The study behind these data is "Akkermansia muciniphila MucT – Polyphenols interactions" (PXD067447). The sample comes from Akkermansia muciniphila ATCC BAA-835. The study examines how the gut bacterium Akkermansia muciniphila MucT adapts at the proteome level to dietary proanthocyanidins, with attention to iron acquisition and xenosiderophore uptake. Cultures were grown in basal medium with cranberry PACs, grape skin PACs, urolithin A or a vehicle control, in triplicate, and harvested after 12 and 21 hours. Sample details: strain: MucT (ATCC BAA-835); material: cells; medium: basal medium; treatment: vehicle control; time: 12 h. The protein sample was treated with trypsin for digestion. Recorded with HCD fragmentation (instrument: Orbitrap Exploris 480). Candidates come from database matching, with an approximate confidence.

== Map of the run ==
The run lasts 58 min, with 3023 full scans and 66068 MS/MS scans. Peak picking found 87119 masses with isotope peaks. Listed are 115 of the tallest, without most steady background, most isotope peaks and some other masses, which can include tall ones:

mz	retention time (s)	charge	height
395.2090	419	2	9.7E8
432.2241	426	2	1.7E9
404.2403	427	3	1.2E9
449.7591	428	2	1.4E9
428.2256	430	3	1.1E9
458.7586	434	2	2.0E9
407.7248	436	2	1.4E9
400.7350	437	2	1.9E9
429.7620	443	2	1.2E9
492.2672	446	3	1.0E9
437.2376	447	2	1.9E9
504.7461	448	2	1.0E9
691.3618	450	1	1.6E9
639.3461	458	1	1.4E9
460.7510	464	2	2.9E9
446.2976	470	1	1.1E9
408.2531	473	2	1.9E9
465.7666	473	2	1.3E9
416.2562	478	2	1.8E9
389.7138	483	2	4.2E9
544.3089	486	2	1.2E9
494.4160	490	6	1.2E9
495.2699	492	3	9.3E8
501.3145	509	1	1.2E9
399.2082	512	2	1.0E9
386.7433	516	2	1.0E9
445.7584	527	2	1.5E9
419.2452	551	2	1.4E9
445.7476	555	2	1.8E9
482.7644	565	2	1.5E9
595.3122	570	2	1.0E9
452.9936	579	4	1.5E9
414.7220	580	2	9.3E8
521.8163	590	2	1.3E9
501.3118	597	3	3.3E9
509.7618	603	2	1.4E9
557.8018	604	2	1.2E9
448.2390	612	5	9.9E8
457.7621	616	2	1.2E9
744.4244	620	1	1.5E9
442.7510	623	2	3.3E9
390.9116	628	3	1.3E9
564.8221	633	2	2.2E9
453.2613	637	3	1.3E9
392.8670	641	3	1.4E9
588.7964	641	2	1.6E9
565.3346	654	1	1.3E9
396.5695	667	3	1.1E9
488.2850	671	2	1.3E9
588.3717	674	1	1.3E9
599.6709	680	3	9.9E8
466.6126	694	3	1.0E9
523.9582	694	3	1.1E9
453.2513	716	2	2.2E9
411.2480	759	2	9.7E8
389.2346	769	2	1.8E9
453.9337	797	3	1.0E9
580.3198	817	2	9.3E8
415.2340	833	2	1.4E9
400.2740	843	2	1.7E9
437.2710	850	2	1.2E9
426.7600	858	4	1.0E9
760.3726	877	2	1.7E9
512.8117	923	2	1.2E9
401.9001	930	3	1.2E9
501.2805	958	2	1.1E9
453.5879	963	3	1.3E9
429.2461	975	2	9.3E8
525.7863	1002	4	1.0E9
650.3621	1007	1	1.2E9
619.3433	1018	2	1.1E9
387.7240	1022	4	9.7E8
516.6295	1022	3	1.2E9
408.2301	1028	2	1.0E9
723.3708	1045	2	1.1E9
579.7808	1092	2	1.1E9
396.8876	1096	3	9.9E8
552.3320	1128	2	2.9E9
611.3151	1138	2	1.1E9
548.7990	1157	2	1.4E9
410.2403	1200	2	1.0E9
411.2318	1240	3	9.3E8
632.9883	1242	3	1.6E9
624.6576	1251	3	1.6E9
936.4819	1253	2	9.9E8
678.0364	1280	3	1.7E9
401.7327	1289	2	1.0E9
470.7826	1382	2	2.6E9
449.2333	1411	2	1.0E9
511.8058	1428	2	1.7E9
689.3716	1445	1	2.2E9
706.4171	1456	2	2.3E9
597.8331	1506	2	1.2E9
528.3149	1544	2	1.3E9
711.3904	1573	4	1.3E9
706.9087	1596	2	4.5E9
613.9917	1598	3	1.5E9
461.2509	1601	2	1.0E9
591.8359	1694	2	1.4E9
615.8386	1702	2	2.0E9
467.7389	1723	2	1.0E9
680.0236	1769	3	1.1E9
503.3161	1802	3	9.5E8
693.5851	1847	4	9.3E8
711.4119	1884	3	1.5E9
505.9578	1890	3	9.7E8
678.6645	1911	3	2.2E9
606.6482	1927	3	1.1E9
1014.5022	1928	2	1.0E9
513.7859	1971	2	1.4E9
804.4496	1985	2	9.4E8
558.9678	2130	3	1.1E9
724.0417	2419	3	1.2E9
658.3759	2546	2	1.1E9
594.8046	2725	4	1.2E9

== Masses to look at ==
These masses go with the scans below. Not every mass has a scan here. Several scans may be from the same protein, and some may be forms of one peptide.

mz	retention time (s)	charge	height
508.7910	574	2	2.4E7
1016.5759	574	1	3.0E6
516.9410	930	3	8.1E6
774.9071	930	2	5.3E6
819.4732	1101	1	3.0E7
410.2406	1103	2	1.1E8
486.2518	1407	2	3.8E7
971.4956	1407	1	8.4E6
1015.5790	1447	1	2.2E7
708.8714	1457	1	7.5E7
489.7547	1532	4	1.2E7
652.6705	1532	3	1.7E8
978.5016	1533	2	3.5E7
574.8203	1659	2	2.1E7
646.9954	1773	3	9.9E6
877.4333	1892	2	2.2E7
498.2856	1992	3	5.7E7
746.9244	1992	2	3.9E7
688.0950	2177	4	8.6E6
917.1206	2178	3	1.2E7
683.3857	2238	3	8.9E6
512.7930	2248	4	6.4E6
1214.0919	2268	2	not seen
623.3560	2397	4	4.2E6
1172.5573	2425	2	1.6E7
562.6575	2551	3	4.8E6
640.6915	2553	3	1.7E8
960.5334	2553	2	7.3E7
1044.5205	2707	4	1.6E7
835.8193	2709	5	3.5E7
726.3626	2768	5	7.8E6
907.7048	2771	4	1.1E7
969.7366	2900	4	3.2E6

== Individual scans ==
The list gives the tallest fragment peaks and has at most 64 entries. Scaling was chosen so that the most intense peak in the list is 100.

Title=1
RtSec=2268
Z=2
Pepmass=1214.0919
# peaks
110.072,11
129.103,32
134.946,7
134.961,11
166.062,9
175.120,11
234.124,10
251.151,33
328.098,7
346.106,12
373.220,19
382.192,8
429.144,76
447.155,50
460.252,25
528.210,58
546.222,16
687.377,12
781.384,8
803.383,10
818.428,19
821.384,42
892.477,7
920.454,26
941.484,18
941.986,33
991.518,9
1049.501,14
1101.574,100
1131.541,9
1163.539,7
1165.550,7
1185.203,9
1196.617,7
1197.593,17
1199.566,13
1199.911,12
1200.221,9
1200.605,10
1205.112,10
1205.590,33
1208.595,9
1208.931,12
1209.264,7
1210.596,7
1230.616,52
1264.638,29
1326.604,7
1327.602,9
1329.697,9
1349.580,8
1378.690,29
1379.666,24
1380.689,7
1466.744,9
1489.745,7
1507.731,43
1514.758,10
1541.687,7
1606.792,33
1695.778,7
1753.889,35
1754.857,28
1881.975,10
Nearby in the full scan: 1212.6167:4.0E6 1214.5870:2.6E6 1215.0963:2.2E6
Candidates:
- [+26.0157]-CSETVKFVENYPSVMNISPTR | 0.85
Protein: Tetratricopeptide TPR_2 repeat protein (Amuc_0544, B2UP12)
Assigned peaks:
- y1, 175.120
- b3-H2O, 328.098
- b3, 346.106
- y3, 373.220
- b4-H2O, 429.144
- b4, 447.155
- y4, 460.252
- b5-H2O, 528.210
- b5, 546.222
- y6, 687.377
- b7-H2O, 803.383
- y7, 818.428
- b7, 821.384
- b8, 920.454
- y16++, 941.484
- y16++ iso1, 941.986
- b9, 1049.501
- y10, 1101.574
- b10, 1163.539
- precursor-NH3++, 1205.590
- y11, 1264.638
- b11, 1326.604
- b11 iso1, 1327.602
- y12, 1378.690
- y13, 1507.731
- y14, 1606.792
- y16, 1881.975

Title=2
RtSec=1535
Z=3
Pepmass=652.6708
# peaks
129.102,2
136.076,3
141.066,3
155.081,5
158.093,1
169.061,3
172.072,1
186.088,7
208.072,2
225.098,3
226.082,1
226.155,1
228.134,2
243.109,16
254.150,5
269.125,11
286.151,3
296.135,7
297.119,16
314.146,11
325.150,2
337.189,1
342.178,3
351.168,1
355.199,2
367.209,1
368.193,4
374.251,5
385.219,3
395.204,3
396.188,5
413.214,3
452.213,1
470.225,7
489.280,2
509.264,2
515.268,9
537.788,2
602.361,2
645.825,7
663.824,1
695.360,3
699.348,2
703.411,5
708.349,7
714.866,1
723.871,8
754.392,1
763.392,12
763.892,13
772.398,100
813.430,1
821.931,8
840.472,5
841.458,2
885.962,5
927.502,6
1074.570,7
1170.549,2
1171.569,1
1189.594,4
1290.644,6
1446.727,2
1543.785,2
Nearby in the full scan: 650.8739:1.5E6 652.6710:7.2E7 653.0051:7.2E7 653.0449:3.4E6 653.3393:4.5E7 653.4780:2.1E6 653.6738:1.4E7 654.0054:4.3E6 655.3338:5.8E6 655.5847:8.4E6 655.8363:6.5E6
Candidates:
- ANGAVPGVTDFSHTLDRAK | 0.99
Protein: Tetratricopeptide TPR_2 repeat protein (Amuc_0544, B2UP12)
Assigned peaks:
- y1-H2O, 129.102
- int. PG, 155.081
- a2, 158.093
- b2-NH3, 169.061
- int. NG, 172.072
- b2, 186.088
- b3-H2O, 225.098
- b3-NH3, 226.082
- int. GAV, 228.134
- b3, 243.109
- int. VPG, 254.150
- a4, 286.151
- b4-H2O, 296.135
- b4-NH3, 297.119
- b4, 314.146
- int. NGAV, 342.178
- int. PGVT, 355.199
- y3, 374.251
- a5, 385.219
- b5-H2O, 395.204
- b5-NH3, 396.188
- b5, 413.214
- int. PGVTD, 470.225
- y4, 489.280
- y9++, 537.788
- y5, 602.361
- y11++, 645.825
- y12++, 695.360
- y6, 703.411
- y13-H2O++, 714.866
- y13++, 723.871
- y14-H2O++, 763.392
- y14-H2O++ iso1, 763.892
- y14++, 772.398
- y15++, 821.931
- y7, 840.472
- y17++, 885.962
- y8, 927.502
- y9, 1074.570
- y10, 1189.594
- y11, 1290.644
- y13, 1446.727
- y14, 1543.785

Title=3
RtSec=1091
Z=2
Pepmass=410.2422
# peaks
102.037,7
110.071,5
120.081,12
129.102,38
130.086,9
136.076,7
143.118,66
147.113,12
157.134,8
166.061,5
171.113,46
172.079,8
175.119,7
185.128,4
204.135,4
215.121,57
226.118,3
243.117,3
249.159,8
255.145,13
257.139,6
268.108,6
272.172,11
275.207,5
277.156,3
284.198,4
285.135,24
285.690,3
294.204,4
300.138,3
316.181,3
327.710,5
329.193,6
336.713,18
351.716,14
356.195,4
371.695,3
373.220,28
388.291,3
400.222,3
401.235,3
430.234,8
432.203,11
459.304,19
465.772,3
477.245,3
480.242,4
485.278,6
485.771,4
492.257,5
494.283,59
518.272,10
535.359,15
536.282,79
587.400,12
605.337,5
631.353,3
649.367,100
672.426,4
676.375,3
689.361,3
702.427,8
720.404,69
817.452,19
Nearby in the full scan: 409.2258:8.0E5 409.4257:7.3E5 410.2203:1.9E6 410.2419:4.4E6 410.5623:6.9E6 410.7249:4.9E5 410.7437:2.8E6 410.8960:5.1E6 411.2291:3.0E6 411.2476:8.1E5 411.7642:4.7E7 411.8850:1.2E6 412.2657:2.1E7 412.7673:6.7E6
Candidates:
- VALYTPR | 0.99
Protein: Tetratricopeptide TPR_2 repeat protein (Amuc_0544, B2UP12)
Assigned peaks:
- imm. Y, 136.076
- a2, 143.118
- int. AL-CO, 157.134
- b2, 171.113
- y1, 175.119
- int. AL, 185.128
- int. LY-CO, 249.159
- y2-NH3, 255.145
- y2, 272.172
- int. LY, 277.156
- b3, 284.198
- y5-H2O++, 316.181
- y3-NH3, 356.195
- y3, 373.220
- precursor-H2O++, 401.235
- y4-H2O, 518.272
- y4, 536.282
- y5-H2O, 631.353
- y5, 649.367
- y6, 720.404

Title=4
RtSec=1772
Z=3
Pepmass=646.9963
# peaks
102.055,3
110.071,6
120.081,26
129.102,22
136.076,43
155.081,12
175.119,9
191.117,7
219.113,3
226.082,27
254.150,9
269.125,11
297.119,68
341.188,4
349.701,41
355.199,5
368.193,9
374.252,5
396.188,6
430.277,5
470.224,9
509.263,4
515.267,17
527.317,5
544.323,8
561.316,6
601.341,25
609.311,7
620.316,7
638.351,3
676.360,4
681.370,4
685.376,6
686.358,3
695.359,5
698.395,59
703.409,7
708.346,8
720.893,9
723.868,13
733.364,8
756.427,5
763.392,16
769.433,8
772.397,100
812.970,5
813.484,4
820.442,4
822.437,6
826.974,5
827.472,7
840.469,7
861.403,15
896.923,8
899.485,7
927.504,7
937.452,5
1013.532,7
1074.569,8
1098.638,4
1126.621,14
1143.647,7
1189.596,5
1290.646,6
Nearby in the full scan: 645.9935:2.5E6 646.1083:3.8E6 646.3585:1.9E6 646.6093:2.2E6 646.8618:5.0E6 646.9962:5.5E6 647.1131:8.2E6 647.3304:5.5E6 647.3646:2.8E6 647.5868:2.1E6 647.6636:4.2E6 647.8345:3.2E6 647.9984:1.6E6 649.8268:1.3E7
Compared with scan 2, the neutral mass is about 17.02 Da lighter. The peaks in common include that scan's y7, y8, y9, y10, y11, y12++, y13++ and y14++. Shifted by that mass: scan 2's b3 to 226.082, b4 to 297.119, b5 to 396.188.
Candidates:
- AN[-17.0265]GAVPGVTDFSHTLDRAK | 0.70
Protein: Tetratricopeptide TPR_2 repeat protein (Amuc_0544, B2UP12), if the peptide is right
Assigned peaks:
- imm. H, 110.071
- imm. F, 120.081
- y1-H2O, 129.102
- int. PG, 155.081
- b3, 226.082
- int. VPG, 254.150
- a4, 269.125
- b4, 297.119
- int. PGVT, 355.199
- a5, 368.193
- y3, 374.252
- b5, 396.188
- int. PGVTD, 470.224
- y12-H2O++, 686.358
- y12++, 695.359
- y6, 703.409
- y13++, 723.868
- y14-H2O++, 763.392
- y14++, 772.397
- y7, 840.469
- y8, 927.504
- y9, 1074.569
- y10, 1189.596
- y11, 1290.646

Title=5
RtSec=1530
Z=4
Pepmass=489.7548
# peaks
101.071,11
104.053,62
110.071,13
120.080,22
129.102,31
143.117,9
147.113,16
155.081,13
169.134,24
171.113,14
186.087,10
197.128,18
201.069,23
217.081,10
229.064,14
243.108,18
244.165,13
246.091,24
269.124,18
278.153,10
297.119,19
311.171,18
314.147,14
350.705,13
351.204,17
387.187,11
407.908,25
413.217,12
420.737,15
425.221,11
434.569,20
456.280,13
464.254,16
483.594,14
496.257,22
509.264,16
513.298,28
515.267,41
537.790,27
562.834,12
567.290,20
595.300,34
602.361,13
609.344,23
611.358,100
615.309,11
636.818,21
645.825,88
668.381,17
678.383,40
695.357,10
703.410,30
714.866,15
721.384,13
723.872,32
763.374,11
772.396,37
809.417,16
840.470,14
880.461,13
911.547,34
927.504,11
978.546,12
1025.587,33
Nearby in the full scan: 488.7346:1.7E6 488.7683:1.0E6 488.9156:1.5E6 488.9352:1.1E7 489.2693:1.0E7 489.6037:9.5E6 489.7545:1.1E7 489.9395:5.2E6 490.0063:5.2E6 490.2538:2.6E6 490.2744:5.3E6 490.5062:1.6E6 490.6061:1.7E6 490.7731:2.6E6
Same neutral mass as scan 2, in a different charge state and at about the same time. Recurring here: that scan's y6, y7, y8, y9++, y11++, y12++, y13++ and y14++.
Candidates:
- ANGAVPGVTDFSHTLDRAK | 0.99
Protein: Tetratricopeptide TPR_2 repeat protein (Amuc_0544, B2UP12)
Assigned peaks:
- imm. H, 110.071
- imm. F, 120.080
- y1-H2O, 129.102
- y1, 147.113
- b2, 186.087
- b3, 243.108
- b4-NH3, 297.119
- b4, 314.147
- b5, 413.217
- y7++, 420.737
- y8++, 464.254
- y14+++, 515.267
- y9++, 537.790
- b7, 567.290
- y10++, 595.300
- y5, 602.361
- y11-H2O++, 636.818
- y11++, 645.825
- y12++, 695.357
- y6, 703.410
- y13-H2O++, 714.866
- y13++, 723.872
- y14++, 772.396
- y7, 840.470
- y8, 927.504
Further peaks fit a co-eluting peptide: GKKDGELQLAFMK [z=3] - y2 278.153, y3 425.221, y4 496.257, y5 609.344, b6 615.309

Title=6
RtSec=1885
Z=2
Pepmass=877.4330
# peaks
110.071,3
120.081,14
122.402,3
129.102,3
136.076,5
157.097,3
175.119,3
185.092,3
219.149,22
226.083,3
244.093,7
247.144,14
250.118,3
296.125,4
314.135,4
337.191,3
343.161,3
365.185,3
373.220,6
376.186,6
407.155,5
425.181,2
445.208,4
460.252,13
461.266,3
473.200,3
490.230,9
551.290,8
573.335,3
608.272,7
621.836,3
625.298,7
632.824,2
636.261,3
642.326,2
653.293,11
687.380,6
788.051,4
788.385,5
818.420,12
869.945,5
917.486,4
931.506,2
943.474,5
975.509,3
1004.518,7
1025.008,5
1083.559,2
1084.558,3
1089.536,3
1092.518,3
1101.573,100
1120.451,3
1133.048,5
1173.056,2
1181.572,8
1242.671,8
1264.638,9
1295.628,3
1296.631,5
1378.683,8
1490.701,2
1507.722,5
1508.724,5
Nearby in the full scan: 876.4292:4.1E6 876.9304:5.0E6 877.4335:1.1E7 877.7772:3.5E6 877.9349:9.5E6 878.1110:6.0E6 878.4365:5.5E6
Compared with scan 1, this peptide measures about 673.32 Da lighter. Recurring here: that scan's y3, y4, y6, y7, y10, y11, y12 and y13. Moved by the same mass: that scan's b8 to 247.144 (b2 here), b9 to 376.186 (b3 here), b10 to 490.230 (b4 here), b11 to 653.293 (b5 here).
Candidates:
- FVENYPSVMNISPTR | 0.99
Protein: Tetratricopeptide TPR_2 repeat protein (Amuc_0544, B2UP12)
Assigned peaks:
- imm. F, 120.081
- imm. Y, 136.076
- int. PS-CO, 157.097
- y1, 175.119
- int. PS, 185.092
- a2, 219.149
- int. EN-H2O, 226.083
- int. EN, 244.093
- b2, 247.144
- int. VEN, 343.161
- y3, 373.220
- b3, 376.186
- int. ENY, 407.155
- y4, 460.252
- b4-NH3, 473.200
- b4, 490.230
- y10++, 551.290
- y5, 573.335
- a5, 625.298
- y11++, 632.824
- b5-NH3, 636.261
- int. PSVMNI, 642.326
- b5, 653.293
- y6, 687.380
- y7, 818.420
- y8, 917.486
- y9, 1004.518
- y10-H2O, 1083.559
- y10-H2O iso1, 1084.558
- y10, 1101.573
- y11, 1264.638
- y12, 1378.683
- y13-NH3, 1490.701
- y13, 1507.722
- y13 iso1, 1508.724

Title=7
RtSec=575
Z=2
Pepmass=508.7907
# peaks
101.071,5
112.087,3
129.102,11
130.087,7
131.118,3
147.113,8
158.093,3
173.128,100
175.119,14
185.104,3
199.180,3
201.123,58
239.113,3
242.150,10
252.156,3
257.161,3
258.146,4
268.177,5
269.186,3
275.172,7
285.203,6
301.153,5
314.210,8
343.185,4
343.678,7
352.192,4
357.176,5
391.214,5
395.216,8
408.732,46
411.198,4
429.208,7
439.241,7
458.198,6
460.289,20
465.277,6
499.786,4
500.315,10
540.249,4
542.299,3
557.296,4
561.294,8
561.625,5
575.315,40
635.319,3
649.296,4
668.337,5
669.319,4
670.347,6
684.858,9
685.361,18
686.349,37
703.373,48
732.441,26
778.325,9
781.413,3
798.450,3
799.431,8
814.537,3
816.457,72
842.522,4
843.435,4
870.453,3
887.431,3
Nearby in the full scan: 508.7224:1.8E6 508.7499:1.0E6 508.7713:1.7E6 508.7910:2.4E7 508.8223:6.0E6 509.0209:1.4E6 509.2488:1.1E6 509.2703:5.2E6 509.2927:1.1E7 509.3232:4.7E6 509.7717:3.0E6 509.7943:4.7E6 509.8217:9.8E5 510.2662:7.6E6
Candidates:
- SLLQDGKQK | 0.99
Protein: Tetratricopeptide TPR_2 repeat protein (Amuc_0544, B2UP12)
Assigned peaks:
- imm. Q, 101.071
- y1-H2O, 129.102
- y1-NH3, 130.087
- y1, 147.113
- a2, 173.128
- b2, 201.123
- int. LQ, 242.150
- y2-H2O, 257.161
- y2-NH3, 258.146
- y2, 275.172
- int. DGK, 301.153
- b3, 314.210
- y6-H2O++, 343.185
- y6-NH3++, 343.678
- y6++, 352.192
- int. LQD, 357.176
- y7++, 408.732
- int. QDGK, 429.208
- y4, 460.289
- y8++, 465.277
- precursor-H2O++, 499.786
- b5, 557.296
- y5, 575.315
- y6-H2O, 685.361
- y6-NH3, 686.349
- y6, 703.373
- y7-H2O, 798.450
- y7-NH3, 799.431
- y7, 816.457

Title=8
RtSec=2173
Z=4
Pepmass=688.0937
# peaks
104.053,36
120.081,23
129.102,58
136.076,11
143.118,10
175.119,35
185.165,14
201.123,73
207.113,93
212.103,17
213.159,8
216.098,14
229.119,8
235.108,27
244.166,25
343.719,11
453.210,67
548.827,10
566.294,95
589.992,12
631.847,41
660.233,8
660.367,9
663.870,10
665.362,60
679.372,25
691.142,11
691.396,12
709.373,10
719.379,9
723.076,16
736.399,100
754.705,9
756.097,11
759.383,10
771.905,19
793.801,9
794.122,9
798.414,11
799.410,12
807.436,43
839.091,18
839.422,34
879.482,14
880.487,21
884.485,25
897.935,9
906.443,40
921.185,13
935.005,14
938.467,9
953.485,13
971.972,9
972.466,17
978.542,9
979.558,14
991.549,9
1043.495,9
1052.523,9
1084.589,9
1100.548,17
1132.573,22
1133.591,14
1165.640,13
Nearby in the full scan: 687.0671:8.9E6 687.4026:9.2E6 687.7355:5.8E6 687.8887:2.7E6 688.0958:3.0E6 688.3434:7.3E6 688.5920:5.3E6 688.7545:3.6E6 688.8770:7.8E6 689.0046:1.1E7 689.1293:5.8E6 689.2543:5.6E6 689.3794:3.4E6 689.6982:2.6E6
Candidates:
- SFTNYIARFPDKGEANMAAVLYDR | 0.90
Protein: Tetratricopeptide TPR_2 repeat protein (Amuc_0544, B2UP12)
Assigned peaks:
- imm. M, 104.053
- imm. F, 120.081
- imm. Y, 136.076
- y1, 175.119
- int. VL-CO, 185.165
- a2, 207.113
- int. VL, 213.159
- int. TN, 216.098
- b2, 235.108
- y3, 453.210
- y4, 566.294
- y5, 665.362
- y6-NH3, 719.379
- y6, 736.399
- y7, 807.436
- y22+++, 839.091
- y22+++ iso1, 839.422
- b16++, 906.443
- b8, 953.485
- y9, 1052.523
- b9, 1100.548

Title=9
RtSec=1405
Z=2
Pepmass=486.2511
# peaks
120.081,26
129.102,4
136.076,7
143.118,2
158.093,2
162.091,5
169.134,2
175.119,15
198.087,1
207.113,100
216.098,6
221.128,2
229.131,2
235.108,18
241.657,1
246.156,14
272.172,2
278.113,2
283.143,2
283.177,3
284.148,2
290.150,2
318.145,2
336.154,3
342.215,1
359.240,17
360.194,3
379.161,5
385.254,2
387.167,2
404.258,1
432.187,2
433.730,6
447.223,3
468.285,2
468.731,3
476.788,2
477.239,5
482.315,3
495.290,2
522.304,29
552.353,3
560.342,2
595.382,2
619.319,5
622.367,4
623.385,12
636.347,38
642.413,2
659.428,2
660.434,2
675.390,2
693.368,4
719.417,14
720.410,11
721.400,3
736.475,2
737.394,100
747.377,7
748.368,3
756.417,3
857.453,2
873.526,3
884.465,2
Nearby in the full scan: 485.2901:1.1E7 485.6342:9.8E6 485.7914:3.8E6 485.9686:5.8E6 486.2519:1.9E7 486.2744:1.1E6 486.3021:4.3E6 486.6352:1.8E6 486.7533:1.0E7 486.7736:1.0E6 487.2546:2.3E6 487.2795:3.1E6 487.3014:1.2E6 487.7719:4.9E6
Candidates:
- SFTNYIAR | 0.99
Protein: Tetratricopeptide TPR_2 repeat protein (Amuc_0544, B2UP12)
Assigned peaks:
- imm. F, 120.081
- imm. Y, 136.076
- y1-NH3, 158.093
- y1, 175.119
- int. TN-H2O, 198.087
- a2, 207.113
- int. TN, 216.098
- y2-NH3, 229.131
- b2, 235.108
- y2, 246.156
- int. NY, 278.113
- b3-H2O, 318.145
- b3, 336.154
- y3-NH3, 342.215
- y3, 359.240
- y6-H2O++, 360.194
- int. TNY, 379.161
- b4-H2O, 432.187
- y7-H2O++, 433.730
- y4, 522.304
- y5-NH3, 619.319
- y5, 636.347
- y6, 737.394
- y7, 884.465

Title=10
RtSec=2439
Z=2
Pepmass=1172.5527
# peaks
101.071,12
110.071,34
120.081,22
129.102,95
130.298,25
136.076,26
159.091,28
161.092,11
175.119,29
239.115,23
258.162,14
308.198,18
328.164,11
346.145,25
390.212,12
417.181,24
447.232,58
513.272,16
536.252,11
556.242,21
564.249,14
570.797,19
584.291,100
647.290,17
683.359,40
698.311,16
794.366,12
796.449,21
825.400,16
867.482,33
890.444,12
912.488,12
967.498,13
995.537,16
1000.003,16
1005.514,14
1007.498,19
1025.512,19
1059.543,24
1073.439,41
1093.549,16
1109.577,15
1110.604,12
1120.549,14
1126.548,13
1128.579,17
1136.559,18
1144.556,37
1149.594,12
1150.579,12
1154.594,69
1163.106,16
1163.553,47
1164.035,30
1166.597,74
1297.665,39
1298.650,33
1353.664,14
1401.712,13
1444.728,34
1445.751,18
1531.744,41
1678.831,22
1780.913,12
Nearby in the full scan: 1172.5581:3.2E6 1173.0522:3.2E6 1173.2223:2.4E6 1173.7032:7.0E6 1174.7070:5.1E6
Candidates:
- VMDAFTFSFMGNQALVHGSQR at M+1 | 0.99
Protein: Tetratricopeptide TPR_2 repeat protein (Amuc_0544, B2UP12)
Assigned peaks:
- imm. Q, 101.071
- imm. H, 110.071
- imm. F, 120.081
- y1, 175.119
- b3, 346.145
- y3, 390.212
- b4, 417.181
- y4, 447.232
- a5, 536.252
- b5, 564.249
- y5, 584.291
- b6-H2O, 647.290
- y6, 683.359
- b7-H2O, 794.366
- y7, 796.449
- y8, 867.482
- y16++, 890.444
- y9, 995.537
- y10, 1109.577
- y11-NH3, 1149.594
- precursor-NH3++, 1163.553
- y11, 1166.597
- y12, 1297.665
- y13, 1444.728
- y14, 1531.744
- y15, 1678.831

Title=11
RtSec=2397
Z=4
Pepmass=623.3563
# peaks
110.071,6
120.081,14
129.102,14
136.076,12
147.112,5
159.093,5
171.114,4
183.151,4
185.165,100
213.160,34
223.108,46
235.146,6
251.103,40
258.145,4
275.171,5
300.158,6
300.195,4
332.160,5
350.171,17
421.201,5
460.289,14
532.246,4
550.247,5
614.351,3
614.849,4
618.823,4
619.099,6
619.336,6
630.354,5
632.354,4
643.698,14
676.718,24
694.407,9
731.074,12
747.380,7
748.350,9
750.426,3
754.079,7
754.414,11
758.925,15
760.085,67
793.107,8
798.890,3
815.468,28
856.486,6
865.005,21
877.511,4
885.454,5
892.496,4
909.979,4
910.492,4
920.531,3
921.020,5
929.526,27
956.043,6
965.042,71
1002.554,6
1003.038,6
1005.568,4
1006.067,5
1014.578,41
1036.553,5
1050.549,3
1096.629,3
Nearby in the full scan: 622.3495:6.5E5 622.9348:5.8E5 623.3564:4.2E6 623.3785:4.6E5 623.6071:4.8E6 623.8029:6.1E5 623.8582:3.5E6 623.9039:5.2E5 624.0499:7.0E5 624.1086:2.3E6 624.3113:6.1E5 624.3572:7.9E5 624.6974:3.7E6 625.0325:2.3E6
Relative to scan 7, this peptide measures about 1473.83 Da heavier. Recurring here: that scan's y1, y2 and y4.
Candidates:
- LVSYVAEVLEKSRSLLQDGKQK | 0.98
Protein: Tetratricopeptide TPR_2 repeat protein (Amuc_0544, B2UP12)
Assigned peaks:
- y1-H2O, 129.102
- imm. Y, 136.076
- y1, 147.112
- int. VA, 171.114
- a2, 185.165
- b2, 213.160
- int. SY-CO, 223.108
- int. SY, 251.103
- y2-NH3, 258.145
- y2, 275.171
- int. VAE, 300.158
- b3, 300.195
- int. VSY-H2O, 332.160
- int. VSY, 350.171
- y4, 460.289
- precursor-NH3++++, 619.099
- y11++, 630.354
- y17+++, 643.698
- y18+++, 676.718
- y12++, 694.407
- y19+++, 731.074
- y13++, 758.925
- y20+++, 760.085
- y21+++, 793.107
- y14++, 815.468
- y15-NH3++, 856.486
- y15++, 865.005
- y16-H2O++, 920.531
- y16-NH3++, 921.020
- y17-H2O++, 956.043
- y17++, 965.042
- y18-H2O++, 1005.568
- y18-NH3++, 1006.067
- y18++, 1014.578

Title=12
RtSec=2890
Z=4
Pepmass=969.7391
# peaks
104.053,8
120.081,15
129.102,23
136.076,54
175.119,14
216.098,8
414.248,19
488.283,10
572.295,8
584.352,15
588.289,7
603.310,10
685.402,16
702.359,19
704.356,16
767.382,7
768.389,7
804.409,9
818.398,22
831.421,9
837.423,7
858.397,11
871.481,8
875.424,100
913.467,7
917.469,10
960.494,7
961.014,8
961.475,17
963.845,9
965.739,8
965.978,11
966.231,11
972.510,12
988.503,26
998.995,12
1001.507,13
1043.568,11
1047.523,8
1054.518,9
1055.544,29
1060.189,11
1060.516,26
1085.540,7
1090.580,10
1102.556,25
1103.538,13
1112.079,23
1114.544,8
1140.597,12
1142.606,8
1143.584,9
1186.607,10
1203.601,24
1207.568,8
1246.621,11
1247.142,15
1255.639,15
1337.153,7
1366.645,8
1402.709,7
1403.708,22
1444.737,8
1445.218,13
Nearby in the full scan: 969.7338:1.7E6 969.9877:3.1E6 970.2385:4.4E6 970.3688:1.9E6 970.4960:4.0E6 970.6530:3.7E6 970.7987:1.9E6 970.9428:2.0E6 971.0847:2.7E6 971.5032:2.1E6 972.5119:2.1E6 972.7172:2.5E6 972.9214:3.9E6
Candidates:
- FVKEYRDSTYLKTAMYLLGETYTNLGNTDEAIR | 0.99
Protein: Tetratricopeptide TPR_2 repeat protein (Amuc_0544, B2UP12)
Assigned peaks:
- imm. M, 104.053
- imm. F, 120.081
- imm. Y, 136.076
- y1, 175.119
- int. TN, 216.098
- y4, 488.283
- y5, 603.310
- y6, 704.356
- y7, 818.398
- b21+++, 837.423
- y8-NH3, 858.397
- y8, 875.424
- b15++, 917.469
- y9, 988.503
- b16++, 998.995
- b17++, 1055.544
- y10-NH3, 1085.540
- y10, 1102.556
- b18++, 1112.079
- y20-NH3++, 1114.544
- b19++, 1140.597
- y11, 1203.601
- b21-H2O++, 1246.621
- b21-NH3++, 1247.142
- b21++, 1255.639
- b22++, 1337.153
- y12, 1366.645
- b11, 1402.709
- b24++, 1444.737

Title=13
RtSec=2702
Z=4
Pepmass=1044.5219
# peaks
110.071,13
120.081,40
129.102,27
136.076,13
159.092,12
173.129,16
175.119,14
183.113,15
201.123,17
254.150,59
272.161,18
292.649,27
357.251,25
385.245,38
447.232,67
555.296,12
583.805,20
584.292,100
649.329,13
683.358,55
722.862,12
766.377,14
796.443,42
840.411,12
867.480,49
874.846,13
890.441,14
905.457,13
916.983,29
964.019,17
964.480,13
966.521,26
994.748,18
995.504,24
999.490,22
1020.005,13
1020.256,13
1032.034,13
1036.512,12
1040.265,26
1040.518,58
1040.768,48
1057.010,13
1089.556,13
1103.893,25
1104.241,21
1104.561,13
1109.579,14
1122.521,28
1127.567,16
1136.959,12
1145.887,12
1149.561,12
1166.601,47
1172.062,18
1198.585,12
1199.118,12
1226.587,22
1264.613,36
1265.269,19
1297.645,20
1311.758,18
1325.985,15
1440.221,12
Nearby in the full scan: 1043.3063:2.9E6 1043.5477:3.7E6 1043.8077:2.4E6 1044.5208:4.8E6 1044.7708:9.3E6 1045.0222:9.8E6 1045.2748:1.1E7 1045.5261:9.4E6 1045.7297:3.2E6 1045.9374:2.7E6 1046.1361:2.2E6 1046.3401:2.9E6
Candidates:
- VTALIDQFNKMKEEGKVMDAFTFSFMGNQALVHGSQR | 0.99
Protein: Tetratricopeptide TPR_2 repeat protein (Amuc_0544, B2UP12)
Assigned peaks:
- imm. H, 110.071
- imm. F, 120.081
- a2, 173.129
- y1, 175.119
- b2-H2O, 183.113
- b2, 201.123
- b3-H2O, 254.150
- b3, 272.161
- y5++, 292.649
- a4, 357.251
- b4, 385.245
- y4, 447.232
- y10++, 555.296
- y11++, 583.805
- y5, 584.292
- y12++, 649.329
- y6, 683.358
- y13++, 722.862
- y14++, 766.377
- y7, 796.443
- y8, 867.480
- y16++, 890.441
- b16++, 916.983
- b17++, 966.521
- y18++, 999.490
- b18++, 1032.034
- precursor-NH3++++, 1040.265
- precursor-NH3++++ iso1, 1040.518
- precursor-NH3++++ iso2, 1040.768
- y19++, 1057.010
- b19++, 1089.556
- y10, 1109.579
- y20++, 1122.521
- y11, 1166.601
- y21++, 1172.062
- y32+++, 1226.587
- y23++, 1264.613
- y12, 1297.645

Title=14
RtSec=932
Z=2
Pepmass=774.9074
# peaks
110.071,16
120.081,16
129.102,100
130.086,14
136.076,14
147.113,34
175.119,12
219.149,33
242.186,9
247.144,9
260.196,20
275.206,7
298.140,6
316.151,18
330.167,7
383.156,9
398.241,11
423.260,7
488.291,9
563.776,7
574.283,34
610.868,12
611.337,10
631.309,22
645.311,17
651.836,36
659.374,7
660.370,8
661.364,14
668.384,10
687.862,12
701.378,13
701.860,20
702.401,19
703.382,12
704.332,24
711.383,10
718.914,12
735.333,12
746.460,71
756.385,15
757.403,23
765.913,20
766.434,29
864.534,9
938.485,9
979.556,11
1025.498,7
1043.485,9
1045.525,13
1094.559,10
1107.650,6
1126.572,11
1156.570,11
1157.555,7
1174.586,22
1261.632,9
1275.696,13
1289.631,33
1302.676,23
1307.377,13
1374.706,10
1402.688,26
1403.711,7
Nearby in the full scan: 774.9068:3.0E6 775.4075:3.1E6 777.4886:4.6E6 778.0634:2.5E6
Candidates:
- FVKEYRDSTYLK | 0.99
Protein: Tetratricopeptide TPR_2 repeat protein (Amuc_0544, B2UP12)
Assigned peaks:
- imm. F, 120.081
- y1-H2O, 129.102
- y1-NH3, 130.086
- imm. Y, 136.076
- y1, 147.113
- a2, 219.149
- y2-H2O, 242.186
- b2, 247.144
- y2, 260.196
- y3, 423.260
- b9++, 563.776
- y5, 611.337
- b10++, 645.311
- y10++, 651.836
- y11++, 701.378
- b11++, 701.860
- precursor-H2O++, 765.913
- b7, 938.485
- b8, 1025.498
- y8, 1045.525
- b9, 1126.572
- y9-H2O, 1156.570
- y9-NH3, 1157.555
- y9, 1174.586
- b10, 1289.631
- y10, 1302.676
- a11, 1374.706
- b11, 1402.688

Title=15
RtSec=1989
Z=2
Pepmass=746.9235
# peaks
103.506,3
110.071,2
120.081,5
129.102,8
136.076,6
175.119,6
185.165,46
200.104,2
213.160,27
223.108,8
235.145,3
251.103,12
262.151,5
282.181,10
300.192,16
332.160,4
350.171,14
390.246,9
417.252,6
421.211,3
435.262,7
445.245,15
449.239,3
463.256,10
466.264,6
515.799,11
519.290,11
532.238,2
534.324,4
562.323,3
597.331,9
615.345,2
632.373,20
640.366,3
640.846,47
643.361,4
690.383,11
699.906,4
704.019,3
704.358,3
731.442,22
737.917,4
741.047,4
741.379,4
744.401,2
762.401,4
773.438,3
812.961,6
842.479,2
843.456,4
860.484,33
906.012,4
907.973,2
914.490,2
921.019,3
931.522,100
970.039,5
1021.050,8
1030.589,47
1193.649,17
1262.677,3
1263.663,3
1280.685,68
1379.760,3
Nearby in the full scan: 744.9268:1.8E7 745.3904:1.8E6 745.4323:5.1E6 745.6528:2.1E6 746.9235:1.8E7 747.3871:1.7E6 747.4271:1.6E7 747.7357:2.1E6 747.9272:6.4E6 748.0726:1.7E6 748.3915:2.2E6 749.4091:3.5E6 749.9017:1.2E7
Against scan 11, this peptide measures about 997.56 Da lighter. The peaks in common include that scan's b2 and b3. Moved by the same mass, divided by the ion's charge: that scan's y17++ to 466.264 (y8++ here), y18++ to 515.799 (y9++ here).
Candidates:
- LVSYVAEVLEKSR | 0.99
Protein: Tetratricopeptide TPR_2 repeat protein (Amuc_0544, B2UP12)
Assigned peaks:
- imm. Y, 136.076
- y1, 175.119
- a2, 185.165
- b2, 213.160
- int. SY-CO, 223.108
- int. SY, 251.103
- y2, 262.151
- b3-H2O, 282.181
- b3, 300.192
- int. VSY-H2O, 332.160
- int. VSY, 350.171
- y3, 390.246
- int. SYVA, 421.211
- a4, 435.262
- b4-H2O, 445.245
- int. VSYV, 449.239
- b4, 463.256
- y8++, 466.264
- y9++, 515.799
- y4, 519.290
- b5, 562.323
- y10++, 597.331
- b6-H2O, 615.345
- y5, 632.373
- y11++, 640.846
- y12++, 690.383
- y6, 731.442
- precursor-H2O++, 737.917
- b7-H2O, 744.401
- b7, 762.401
- y7-H2O, 842.479
- b8-H2O, 843.456
- y7, 860.484
- y8-NH3, 914.490
- y8, 931.522
- y9, 1030.589
- y10, 1193.649
- y11-H2O, 1262.677
- y11-NH3, 1263.663
- y11, 1280.685
- y12, 1379.760

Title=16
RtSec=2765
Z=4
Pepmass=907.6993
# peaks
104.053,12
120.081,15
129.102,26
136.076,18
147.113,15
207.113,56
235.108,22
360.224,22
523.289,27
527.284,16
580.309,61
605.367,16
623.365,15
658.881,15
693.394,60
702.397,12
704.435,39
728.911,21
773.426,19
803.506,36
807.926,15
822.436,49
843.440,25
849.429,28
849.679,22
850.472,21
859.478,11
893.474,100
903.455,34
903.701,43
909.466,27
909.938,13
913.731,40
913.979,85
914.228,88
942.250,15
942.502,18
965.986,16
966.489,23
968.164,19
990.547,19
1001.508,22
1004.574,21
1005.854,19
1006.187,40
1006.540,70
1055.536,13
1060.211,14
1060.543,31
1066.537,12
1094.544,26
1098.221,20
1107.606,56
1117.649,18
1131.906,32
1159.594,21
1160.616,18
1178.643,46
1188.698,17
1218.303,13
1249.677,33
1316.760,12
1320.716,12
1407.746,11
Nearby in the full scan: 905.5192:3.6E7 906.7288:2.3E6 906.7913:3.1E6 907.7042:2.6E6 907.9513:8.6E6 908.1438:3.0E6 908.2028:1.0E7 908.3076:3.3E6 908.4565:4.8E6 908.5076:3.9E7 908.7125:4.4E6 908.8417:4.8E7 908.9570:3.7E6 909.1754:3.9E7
Candidates:
- SFTNYIARFPDKGEANMAAVLYDRAFNYLNR | 0.90
Protein: Tetratricopeptide TPR_2 repeat protein (Amuc_0544, B2UP12)
Assigned peaks:
- imm. M, 104.053
- imm. F, 120.081
- imm. Y, 136.076
- a2, 207.113
- b2, 235.108
- y8++, 527.284
- y13++, 807.926
- y14++, 843.440
- b15++, 849.429
- precursor-NH3++++, 903.455
- precursor-NH3++++ iso1, 903.701
- y16++, 965.986
- y16++ iso1, 966.489
- y25+++, 968.164
- y17++, 1001.508
- y26+++, 1005.854
- y26+++ iso1, 1006.187
- y27+++, 1060.211
- y27+++ iso1, 1060.543
- y19++, 1094.544
- y28+++, 1098.221
- y29+++, 1131.906
Further peaks fit a co-eluting peptide: KYTVLVVGSGLAGASAAATLAELGYNVK [z=3] - y1 147.113, y3 360.224, y4 523.289, y5 580.309, b5 605.367, y6 693.394, b6 704.435, b7 803.506, y7 822.436, y8 893.474, y10 1107.606, y11 1178.643, b12 1188.698, b14 1316.760, y13 1320.716

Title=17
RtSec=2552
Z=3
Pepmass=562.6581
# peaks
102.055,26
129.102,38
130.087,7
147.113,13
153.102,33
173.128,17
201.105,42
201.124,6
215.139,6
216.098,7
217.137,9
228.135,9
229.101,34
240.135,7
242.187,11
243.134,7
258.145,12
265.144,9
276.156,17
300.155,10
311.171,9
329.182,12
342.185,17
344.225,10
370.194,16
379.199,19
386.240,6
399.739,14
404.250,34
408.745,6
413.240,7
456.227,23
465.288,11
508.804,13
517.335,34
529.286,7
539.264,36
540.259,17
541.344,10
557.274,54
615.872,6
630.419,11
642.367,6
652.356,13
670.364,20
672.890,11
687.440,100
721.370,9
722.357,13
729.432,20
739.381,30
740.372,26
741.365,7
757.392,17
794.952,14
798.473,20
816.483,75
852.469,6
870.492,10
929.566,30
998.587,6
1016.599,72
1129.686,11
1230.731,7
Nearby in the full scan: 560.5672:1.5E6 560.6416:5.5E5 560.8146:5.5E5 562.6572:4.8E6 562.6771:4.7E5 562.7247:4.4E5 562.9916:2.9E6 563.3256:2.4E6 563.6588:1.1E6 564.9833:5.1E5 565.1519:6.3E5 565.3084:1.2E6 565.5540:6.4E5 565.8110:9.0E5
Candidates:
- PMLNTLSLEGLLKEK | 0.99
Protein: Tetratricopeptide TPR_2 repeat protein (Amuc_0544, B2UP12)
Assigned peaks:
- imm. E, 102.055
- y1-H2O, 129.102
- y1-NH3, 130.087
- y1, 147.113
- int. LS-CO, 173.128
- a2, 201.105
- int. LS, 201.124
- int. TL, 215.139
- int. NT, 216.098
- int. LN, 228.135
- b2, 229.101
- int. LK, 242.187
- int. LE, 243.134
- y2-H2O, 258.145
- y2, 276.156
- int. LEG, 300.155
- int. LNT-H2O, 311.171
- int. LNT, 329.182
- b3, 342.185
- y6++, 344.225
- y3-H2O, 386.240
- y7-H2O++, 399.739
- y3, 404.250
- y7++, 408.745
- int. LEGL, 413.240
- b4, 456.227
- y8++, 465.288
- y9++, 508.804
- y4, 517.335
- b5-H2O, 539.264
- b5, 557.274
- y11++, 615.872
- y5, 630.419
- a6, 642.367
- b6-H2O, 652.356
- b6, 670.364
- y12++, 672.890
- y6, 687.440
- y13++, 729.432
- b7-H2O, 739.381
- b7-NH3, 740.372
- b7, 757.392
- y14++, 794.952
- y7-H2O, 798.473
- y7, 816.483
- b8-H2O, 852.469
- y8, 929.566
- y9-H2O, 998.587
- y9, 1016.599
- y10, 1129.686
- y11, 1230.731

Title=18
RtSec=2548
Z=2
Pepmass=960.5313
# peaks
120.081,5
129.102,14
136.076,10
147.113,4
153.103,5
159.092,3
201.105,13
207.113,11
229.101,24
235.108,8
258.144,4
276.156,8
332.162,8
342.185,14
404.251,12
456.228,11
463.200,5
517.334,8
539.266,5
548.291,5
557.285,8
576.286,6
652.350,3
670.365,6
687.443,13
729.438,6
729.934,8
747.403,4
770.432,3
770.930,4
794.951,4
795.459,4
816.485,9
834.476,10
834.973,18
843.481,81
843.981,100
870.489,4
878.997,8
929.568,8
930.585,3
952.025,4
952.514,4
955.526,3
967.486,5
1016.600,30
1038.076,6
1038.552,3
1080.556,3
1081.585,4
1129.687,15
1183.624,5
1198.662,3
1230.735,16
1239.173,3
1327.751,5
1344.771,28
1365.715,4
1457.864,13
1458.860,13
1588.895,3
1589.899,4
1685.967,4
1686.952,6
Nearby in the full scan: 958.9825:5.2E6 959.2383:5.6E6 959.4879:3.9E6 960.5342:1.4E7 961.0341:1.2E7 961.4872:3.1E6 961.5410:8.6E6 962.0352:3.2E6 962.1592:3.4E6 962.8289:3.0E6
Compared with scan 17, the neutral mass is about 234.10 Da heavier. Shared peaks include that scan's y6, y7, y8, y9, y10, y11, y13++ and y14++. Shifted by that mass: that scan's b2 to 463.200 (b4 here), b3 to 576.286 (b5 here).
Candidates:
- YAPMLNTLSLEGLLKEK | 0.99
Protein: Tetratricopeptide TPR_2 repeat protein (Amuc_0544, B2UP12)
Assigned peaks:
- y1-H2O, 129.102
- imm. Y, 136.076
- y1, 147.113
- int. PM-CO, 201.105
- a2, 207.113
- int. PM, 229.101
- b2, 235.108
- y2-H2O, 258.144
- y2, 276.156
- b3, 332.162
- int. PML, 342.185
- y3, 404.251
- int. PMLN, 456.228
- b4, 463.200
- y4, 517.334
- a5, 548.291
- b5, 576.286
- y6, 687.443
- y13++, 729.438
- y13++ iso1, 729.934
- y14++, 794.951
- y14++ iso1, 795.459
- y7, 816.485
- y15-H2O++, 834.476
- y15-NH3++, 834.973
- y15++, 843.481
- y15++ iso1, 843.981
- y16-NH3++, 870.489
- y16++, 878.997
- y8, 929.568
- precursor-NH3++, 952.025
- y9, 1016.600
- y10, 1129.687
- y11, 1230.735
- y12-NH3, 1327.751
- y12, 1344.771
- y13, 1457.864
- y13 iso1, 1458.860
- y14, 1588.895
- y14 iso1, 1589.899
- y15, 1685.967

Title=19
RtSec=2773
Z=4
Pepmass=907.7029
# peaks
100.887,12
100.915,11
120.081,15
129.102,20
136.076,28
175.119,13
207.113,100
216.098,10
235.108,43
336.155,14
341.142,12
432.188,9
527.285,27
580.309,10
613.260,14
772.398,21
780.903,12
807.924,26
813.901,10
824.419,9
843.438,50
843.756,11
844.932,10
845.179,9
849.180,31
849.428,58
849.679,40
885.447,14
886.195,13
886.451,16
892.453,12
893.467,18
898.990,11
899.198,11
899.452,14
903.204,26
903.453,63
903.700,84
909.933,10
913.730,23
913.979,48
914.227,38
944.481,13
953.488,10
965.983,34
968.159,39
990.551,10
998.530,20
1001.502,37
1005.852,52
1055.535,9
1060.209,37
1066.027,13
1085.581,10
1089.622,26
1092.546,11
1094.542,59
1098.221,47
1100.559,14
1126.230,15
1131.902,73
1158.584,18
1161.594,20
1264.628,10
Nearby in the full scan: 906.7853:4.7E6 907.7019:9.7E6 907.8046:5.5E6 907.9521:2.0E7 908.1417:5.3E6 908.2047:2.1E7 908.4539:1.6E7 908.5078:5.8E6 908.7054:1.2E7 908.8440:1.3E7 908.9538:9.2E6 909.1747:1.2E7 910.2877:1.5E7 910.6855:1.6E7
The same precursor as scan 16 and at about the same time. Shared peaks include scan 16's y16++, y17++, y19++, y25+++, y26+++, y27+++, y28+++ and y29+++.
Candidates:
- SFTNYIARFPDKGEANMAAVLYDRAFNYLNR | 0.99
Protein: Tetratricopeptide TPR_2 repeat protein (Amuc_0544, B2UP12)
Assigned peaks:
- imm. F, 120.081
- imm. Y, 136.076
- y1, 175.119
- a2, 207.113
- int. TN, 216.098
- b2, 235.108
- b3, 336.155
- b4-H2O, 432.188
- y8++, 527.285
- b5, 613.260
- y12++, 772.398
- y13++, 807.924
- b14++, 813.901
- y14++, 843.438
- y29++++, 849.180
- b15++, 849.428
- y23+++, 892.453
- precursor-H2O++++, 903.204
- precursor-NH3++++, 903.453
- precursor-NH3++++ iso1, 903.700
- y24+++, 944.481
- b8, 953.488
- y16++, 965.983
- y25+++, 968.159
- y17++, 1001.502
- y26+++, 1005.852
- y27+++, 1060.209
- y18++, 1066.027
- b20++, 1092.546
- y19++, 1094.542
- y28+++, 1098.221
- b9, 1100.559
- y29+++, 1131.902
- y20++, 1158.584
- y22++, 1264.628

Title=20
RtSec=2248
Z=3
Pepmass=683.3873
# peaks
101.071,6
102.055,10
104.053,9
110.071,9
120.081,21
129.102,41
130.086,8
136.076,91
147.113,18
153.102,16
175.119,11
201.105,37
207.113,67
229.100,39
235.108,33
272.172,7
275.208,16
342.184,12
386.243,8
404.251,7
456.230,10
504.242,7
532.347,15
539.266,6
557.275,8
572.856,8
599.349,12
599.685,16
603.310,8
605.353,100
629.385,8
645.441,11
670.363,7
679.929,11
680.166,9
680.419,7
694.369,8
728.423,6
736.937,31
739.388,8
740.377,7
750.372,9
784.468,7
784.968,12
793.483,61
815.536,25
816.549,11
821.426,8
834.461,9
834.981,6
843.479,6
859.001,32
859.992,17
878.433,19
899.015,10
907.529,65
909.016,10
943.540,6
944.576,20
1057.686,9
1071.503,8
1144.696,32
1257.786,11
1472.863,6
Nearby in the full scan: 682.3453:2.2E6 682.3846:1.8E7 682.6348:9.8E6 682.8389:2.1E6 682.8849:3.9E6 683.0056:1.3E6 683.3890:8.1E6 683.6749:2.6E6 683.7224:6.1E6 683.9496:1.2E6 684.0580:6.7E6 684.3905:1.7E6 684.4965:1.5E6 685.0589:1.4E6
Relative to scan 18, the neutral mass is about 128.09 Da heavier. Recurring here: that scan's b2 and y1. Shifted by that mass: scan 18's y2 to 404.251 (y3 here), y3 to 532.347 (y4 here), y4 to 645.441 (y5 here), y6 to 815.536 (y7 here), y7 to 944.576 (y8 here).
Candidates:
- YAPMLNTLSLEGLLKEKK | 0.99
Protein: Tetratricopeptide TPR_2 repeat protein (Amuc_0544, B2UP12)
Assigned peaks:
- imm. E, 102.055
- imm. M, 104.053
- y1-H2O, 129.102
- y1-NH3, 130.086
- imm. Y, 136.076
- y1, 147.113
- int. PM-CO, 201.105
- a2, 207.113
- int. PM, 229.100
- b2, 235.108
- y2, 275.208
- int. PML, 342.184
- y3-H2O, 386.243
- y3, 404.251
- int. PMLN, 456.230
- y4, 532.347
- int. PMLNT, 557.275
- y10++, 572.856
- y16+++, 605.353
- y11++, 629.385
- y5, 645.441
- int. PMLNTL, 670.363
- y12++, 679.929
- y13-NH3++, 728.423
- y13++, 736.937
- y14-H2O++, 784.468
- y14-NH3++, 784.968
- y14++, 793.483
- y7, 815.536
- y15++, 859.001
- y16-NH3++, 899.015
- y16++, 907.529
- y8, 944.576
- y10, 1144.696
- y11, 1257.786
- y13, 1472.863

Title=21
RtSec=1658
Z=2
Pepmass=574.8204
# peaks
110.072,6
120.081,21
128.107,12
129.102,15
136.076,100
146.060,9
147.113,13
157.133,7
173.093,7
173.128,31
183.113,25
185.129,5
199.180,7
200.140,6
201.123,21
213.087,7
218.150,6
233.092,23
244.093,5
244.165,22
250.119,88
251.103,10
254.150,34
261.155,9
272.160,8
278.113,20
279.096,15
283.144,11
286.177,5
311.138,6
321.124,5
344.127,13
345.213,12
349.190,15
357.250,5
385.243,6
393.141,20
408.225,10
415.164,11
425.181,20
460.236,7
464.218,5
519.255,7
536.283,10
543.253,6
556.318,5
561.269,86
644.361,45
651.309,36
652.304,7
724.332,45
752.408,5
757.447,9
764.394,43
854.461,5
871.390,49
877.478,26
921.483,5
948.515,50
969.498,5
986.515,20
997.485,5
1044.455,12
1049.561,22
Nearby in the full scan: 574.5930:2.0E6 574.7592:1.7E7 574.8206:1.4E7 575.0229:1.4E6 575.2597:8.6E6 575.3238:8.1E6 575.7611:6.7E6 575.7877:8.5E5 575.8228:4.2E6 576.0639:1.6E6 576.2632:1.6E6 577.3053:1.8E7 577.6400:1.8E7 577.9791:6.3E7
Compared with scan 13, this peptide measures about 3026.43 Da lighter. Shared peaks include that scan's b2, b3 and b4.
Candidates:
- VTALIDQFNK | 0.99
Protein: Tetratricopeptide TPR_2 repeat protein (Amuc_0544, B2UP12)
Assigned peaks:
- imm. F, 120.081
- y1-H2O, 129.102
- y1, 147.113
- a2, 173.128
- b2-H2O, 183.113
- b2, 201.123
- a3, 244.165
- b3-H2O, 254.150
- y2, 261.155
- b3, 272.160
- int. TAL, 286.177
- a4, 357.250
- b4, 385.243
- y3, 408.225
- y4-NH3, 519.255
- y4, 536.283
- y5, 651.309
- y6, 764.394
- y7, 877.478
- y8, 948.515
- y9, 1049.561
Further peaks fit a co-eluting peptide: NYFYPDMAK [z=2] - y2 218.150, b2 278.113, y3 349.190, b3 425.181, y4 464.218, y5 561.269, y6 724.332

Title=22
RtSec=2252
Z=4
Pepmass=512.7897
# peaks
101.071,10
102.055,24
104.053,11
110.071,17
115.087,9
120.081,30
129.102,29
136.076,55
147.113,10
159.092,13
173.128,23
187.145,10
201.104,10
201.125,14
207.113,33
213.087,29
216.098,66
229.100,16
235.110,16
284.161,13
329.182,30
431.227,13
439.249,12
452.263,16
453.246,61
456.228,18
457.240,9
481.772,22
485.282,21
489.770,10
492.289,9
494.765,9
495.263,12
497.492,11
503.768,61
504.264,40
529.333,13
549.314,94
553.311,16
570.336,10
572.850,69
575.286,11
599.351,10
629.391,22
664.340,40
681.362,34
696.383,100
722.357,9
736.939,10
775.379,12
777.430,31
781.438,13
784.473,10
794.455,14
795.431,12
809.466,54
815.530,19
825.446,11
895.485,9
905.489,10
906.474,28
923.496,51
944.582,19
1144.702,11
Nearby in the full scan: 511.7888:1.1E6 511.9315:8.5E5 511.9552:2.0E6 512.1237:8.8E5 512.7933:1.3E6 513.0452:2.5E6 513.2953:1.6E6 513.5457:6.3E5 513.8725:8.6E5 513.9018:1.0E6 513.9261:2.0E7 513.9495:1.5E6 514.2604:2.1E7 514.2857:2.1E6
Same neutral mass as scan 20, at another charge and at about the same time. Shared peaks include scan 20's b2, y1, y7, y8, y10, y10++, y11++ and y13++.
Candidates:
- YAPMLNTLSLEGLLKEKK | 0.90
Protein: Tetratricopeptide TPR_2 repeat protein (Amuc_0544, B2UP12)
Assigned peaks:
- imm. E, 102.055
- imm. M, 104.053
- y1-H2O, 129.102
- imm. Y, 136.076
- y1, 147.113
- a2, 207.113
- b2, 235.110
- y9++, 529.333
- y10++, 572.850
- y11++, 629.391
- y13++, 736.939
- y14-H2O++, 784.473
- y7, 815.530
- y8, 944.582
- y10, 1144.702
Further peaks fit a co-eluting peptide: TNLFGAVFR [z=2] - b2 216.098, b3 329.182, y5 549.314, y6 696.383, y7 809.466

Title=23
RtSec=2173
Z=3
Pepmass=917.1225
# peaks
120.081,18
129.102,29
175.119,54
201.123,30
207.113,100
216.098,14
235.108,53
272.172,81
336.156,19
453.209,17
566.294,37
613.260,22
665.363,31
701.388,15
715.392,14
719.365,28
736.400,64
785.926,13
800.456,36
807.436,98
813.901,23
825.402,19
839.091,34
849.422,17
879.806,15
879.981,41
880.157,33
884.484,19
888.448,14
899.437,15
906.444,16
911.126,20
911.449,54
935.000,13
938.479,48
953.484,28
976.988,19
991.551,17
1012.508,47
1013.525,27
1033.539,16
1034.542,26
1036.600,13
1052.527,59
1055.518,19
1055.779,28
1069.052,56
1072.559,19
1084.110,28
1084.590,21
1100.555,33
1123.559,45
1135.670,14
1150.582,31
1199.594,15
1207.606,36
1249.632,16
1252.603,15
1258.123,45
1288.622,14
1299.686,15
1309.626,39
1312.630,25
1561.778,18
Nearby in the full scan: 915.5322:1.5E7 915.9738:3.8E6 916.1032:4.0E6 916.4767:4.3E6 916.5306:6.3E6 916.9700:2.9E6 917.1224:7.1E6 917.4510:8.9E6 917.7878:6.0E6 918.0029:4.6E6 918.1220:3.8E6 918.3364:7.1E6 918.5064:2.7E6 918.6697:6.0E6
The same neutral mass as scan 8, in a different charge state and at about the same time. Recurring here: that scan's y1, y3, y4, y5, y6, y7, y9 and y22+++.
Candidates:
- SFTNYIARFPDKGEANMAAVLYDR | 0.99
Protein: Tetratricopeptide TPR_2 repeat protein (Amuc_0544, B2UP12)
Assigned peaks:
- imm. F, 120.081
- y1, 175.119
- a2, 207.113
- int. TN, 216.098
- b2, 235.108
- b3, 336.156
- y3, 453.209
- y4, 566.294
- b5, 613.260
- y5, 665.363
- y13++, 719.365
- y6, 736.400
- y7, 807.436
- b14++, 813.901
- y15++, 825.402
- y22+++, 839.091
- b15++, 849.422
- b16++, 906.444
- precursor-H2O+++, 911.126
- precursor-NH3+++, 911.449
- y8, 938.479
- b8, 953.484
- y17++, 976.988
- y18++, 1012.508
- y9, 1052.527
- y19++, 1069.052
- a9, 1072.559
- b9, 1100.555
- y10, 1123.559
- y20++, 1150.582
- y21++, 1207.606
- y11, 1252.603
- y22++, 1258.123
- y12, 1309.626
- b11, 1312.630

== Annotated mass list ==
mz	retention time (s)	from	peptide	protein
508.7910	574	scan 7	SLLQDGKQK	Tetratricopeptide TPR_2 repeat protein (B2UP12)
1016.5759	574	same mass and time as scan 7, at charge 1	SLLQDGKQK	Tetratricopeptide TPR_2 repeat protein (B2UP12)
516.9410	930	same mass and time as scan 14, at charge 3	FVKEYRDSTYLK	Tetratricopeptide TPR_2 repeat protein (B2UP12)
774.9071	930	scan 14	FVKEYRDSTYLK	Tetratricopeptide TPR_2 repeat protein (B2UP12)
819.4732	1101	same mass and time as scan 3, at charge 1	VALYTPR	Tetratricopeptide TPR_2 repeat protein (B2UP12)
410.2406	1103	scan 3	VALYTPR	Tetratricopeptide TPR_2 repeat protein (B2UP12)
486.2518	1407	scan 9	SFTNYIAR	Tetratricopeptide TPR_2 repeat protein (B2UP12)
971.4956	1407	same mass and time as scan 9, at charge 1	SFTNYIAR	Tetratricopeptide TPR_2 repeat protein (B2UP12)
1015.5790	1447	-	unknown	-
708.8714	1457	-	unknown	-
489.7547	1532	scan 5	ANGAVPGVTDFSHTLDRAK	Tetratricopeptide TPR_2 repeat protein (B2UP12)
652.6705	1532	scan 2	ANGAVPGVTDFSHTLDRAK	Tetratricopeptide TPR_2 repeat protein (B2UP12)
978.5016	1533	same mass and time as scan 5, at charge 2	ANGAVPGVTDFSHTLDRAK	Tetratricopeptide TPR_2 repeat protein (B2UP12)
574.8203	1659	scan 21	VTALIDQFNK	Tetratricopeptide TPR_2 repeat protein (B2UP12)
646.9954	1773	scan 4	AN[-17.0265]GAVPGVTDFSHTLDRAK (uncertain)	Tetratricopeptide TPR_2 repeat protein (B2UP12), if the peptide is right
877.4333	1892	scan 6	FVENYPSVMNISPTR	Tetratricopeptide TPR_2 repeat protein (B2UP12)
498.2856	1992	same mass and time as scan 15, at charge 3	LVSYVAEVLEKSR	Tetratricopeptide TPR_2 repeat protein (B2UP12)
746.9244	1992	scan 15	LVSYVAEVLEKSR	Tetratricopeptide TPR_2 repeat protein (B2UP12)
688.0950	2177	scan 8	SFTNYIARFPDKGEANMAAVLYDR	Tetratricopeptide TPR_2 repeat protein (B2UP12)
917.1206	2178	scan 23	SFTNYIARFPDKGEANMAAVLYDR	Tetratricopeptide TPR_2 repeat protein (B2UP12)
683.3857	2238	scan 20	YAPMLNTLSLEGLLKEKK	Tetratricopeptide TPR_2 repeat protein (B2UP12)
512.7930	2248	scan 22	YAPMLNTLSLEGLLKEKK	Tetratricopeptide TPR_2 repeat protein (B2UP12)
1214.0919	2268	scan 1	[+26.0157]-CSETVKFVENYPSVMNISPTR	Tetratricopeptide TPR_2 repeat protein (B2UP12)
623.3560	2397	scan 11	LVSYVAEVLEKSRSLLQDGKQK	Tetratricopeptide TPR_2 repeat protein (B2UP12)
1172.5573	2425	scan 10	VMDAFTFSFMGNQALVHGSQR at M+1	Tetratricopeptide TPR_2 repeat protein (B2UP12)
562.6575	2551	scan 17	PMLNTLSLEGLLKEK	Tetratricopeptide TPR_2 repeat protein (B2UP12)
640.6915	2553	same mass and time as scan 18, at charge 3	YAPMLNTLSLEGLLKEK	Tetratricopeptide TPR_2 repeat protein (B2UP12)
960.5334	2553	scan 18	YAPMLNTLSLEGLLKEK	Tetratricopeptide TPR_2 repeat protein (B2UP12)
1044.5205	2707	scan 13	VTALIDQFNKMKEEGKVMDAFTFSFMGNQALVHGSQR	Tetratricopeptide TPR_2 repeat protein (B2UP12)
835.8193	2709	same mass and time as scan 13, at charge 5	VTALIDQFNKMKEEGKVMDAFTFSFMGNQALVHGSQR	Tetratricopeptide TPR_2 repeat protein (B2UP12)
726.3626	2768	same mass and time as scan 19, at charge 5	SFTNYIARFPDKGEANMAAVLYDRAFNYLNR	Tetratricopeptide TPR_2 repeat protein (B2UP12)
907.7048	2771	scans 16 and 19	SFTNYIARFPDKGEANMAAVLYDRAFNYLNR	Tetratricopeptide TPR_2 repeat protein (B2UP12)
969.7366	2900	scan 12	FVKEYRDSTYLKTAMYLLGETYTNLGNTDEAIR	Tetratricopeptide TPR_2 repeat protein (B2UP12)

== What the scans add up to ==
- Scans 1, 2, 3, 5, 6, 7, 8, 9, 10, 11, 12, 13, 14, 15, 16, 17, 18, 19, 20, 21, 22 and 23: 18 peptides of Tetratricopeptide TPR_2 repeat protein (Amuc_0544, B2UP12). These scans cover residues 217-266, 302-357, 412-429 and 485-548 of its 1077 residues. Scan 4 may belong here too.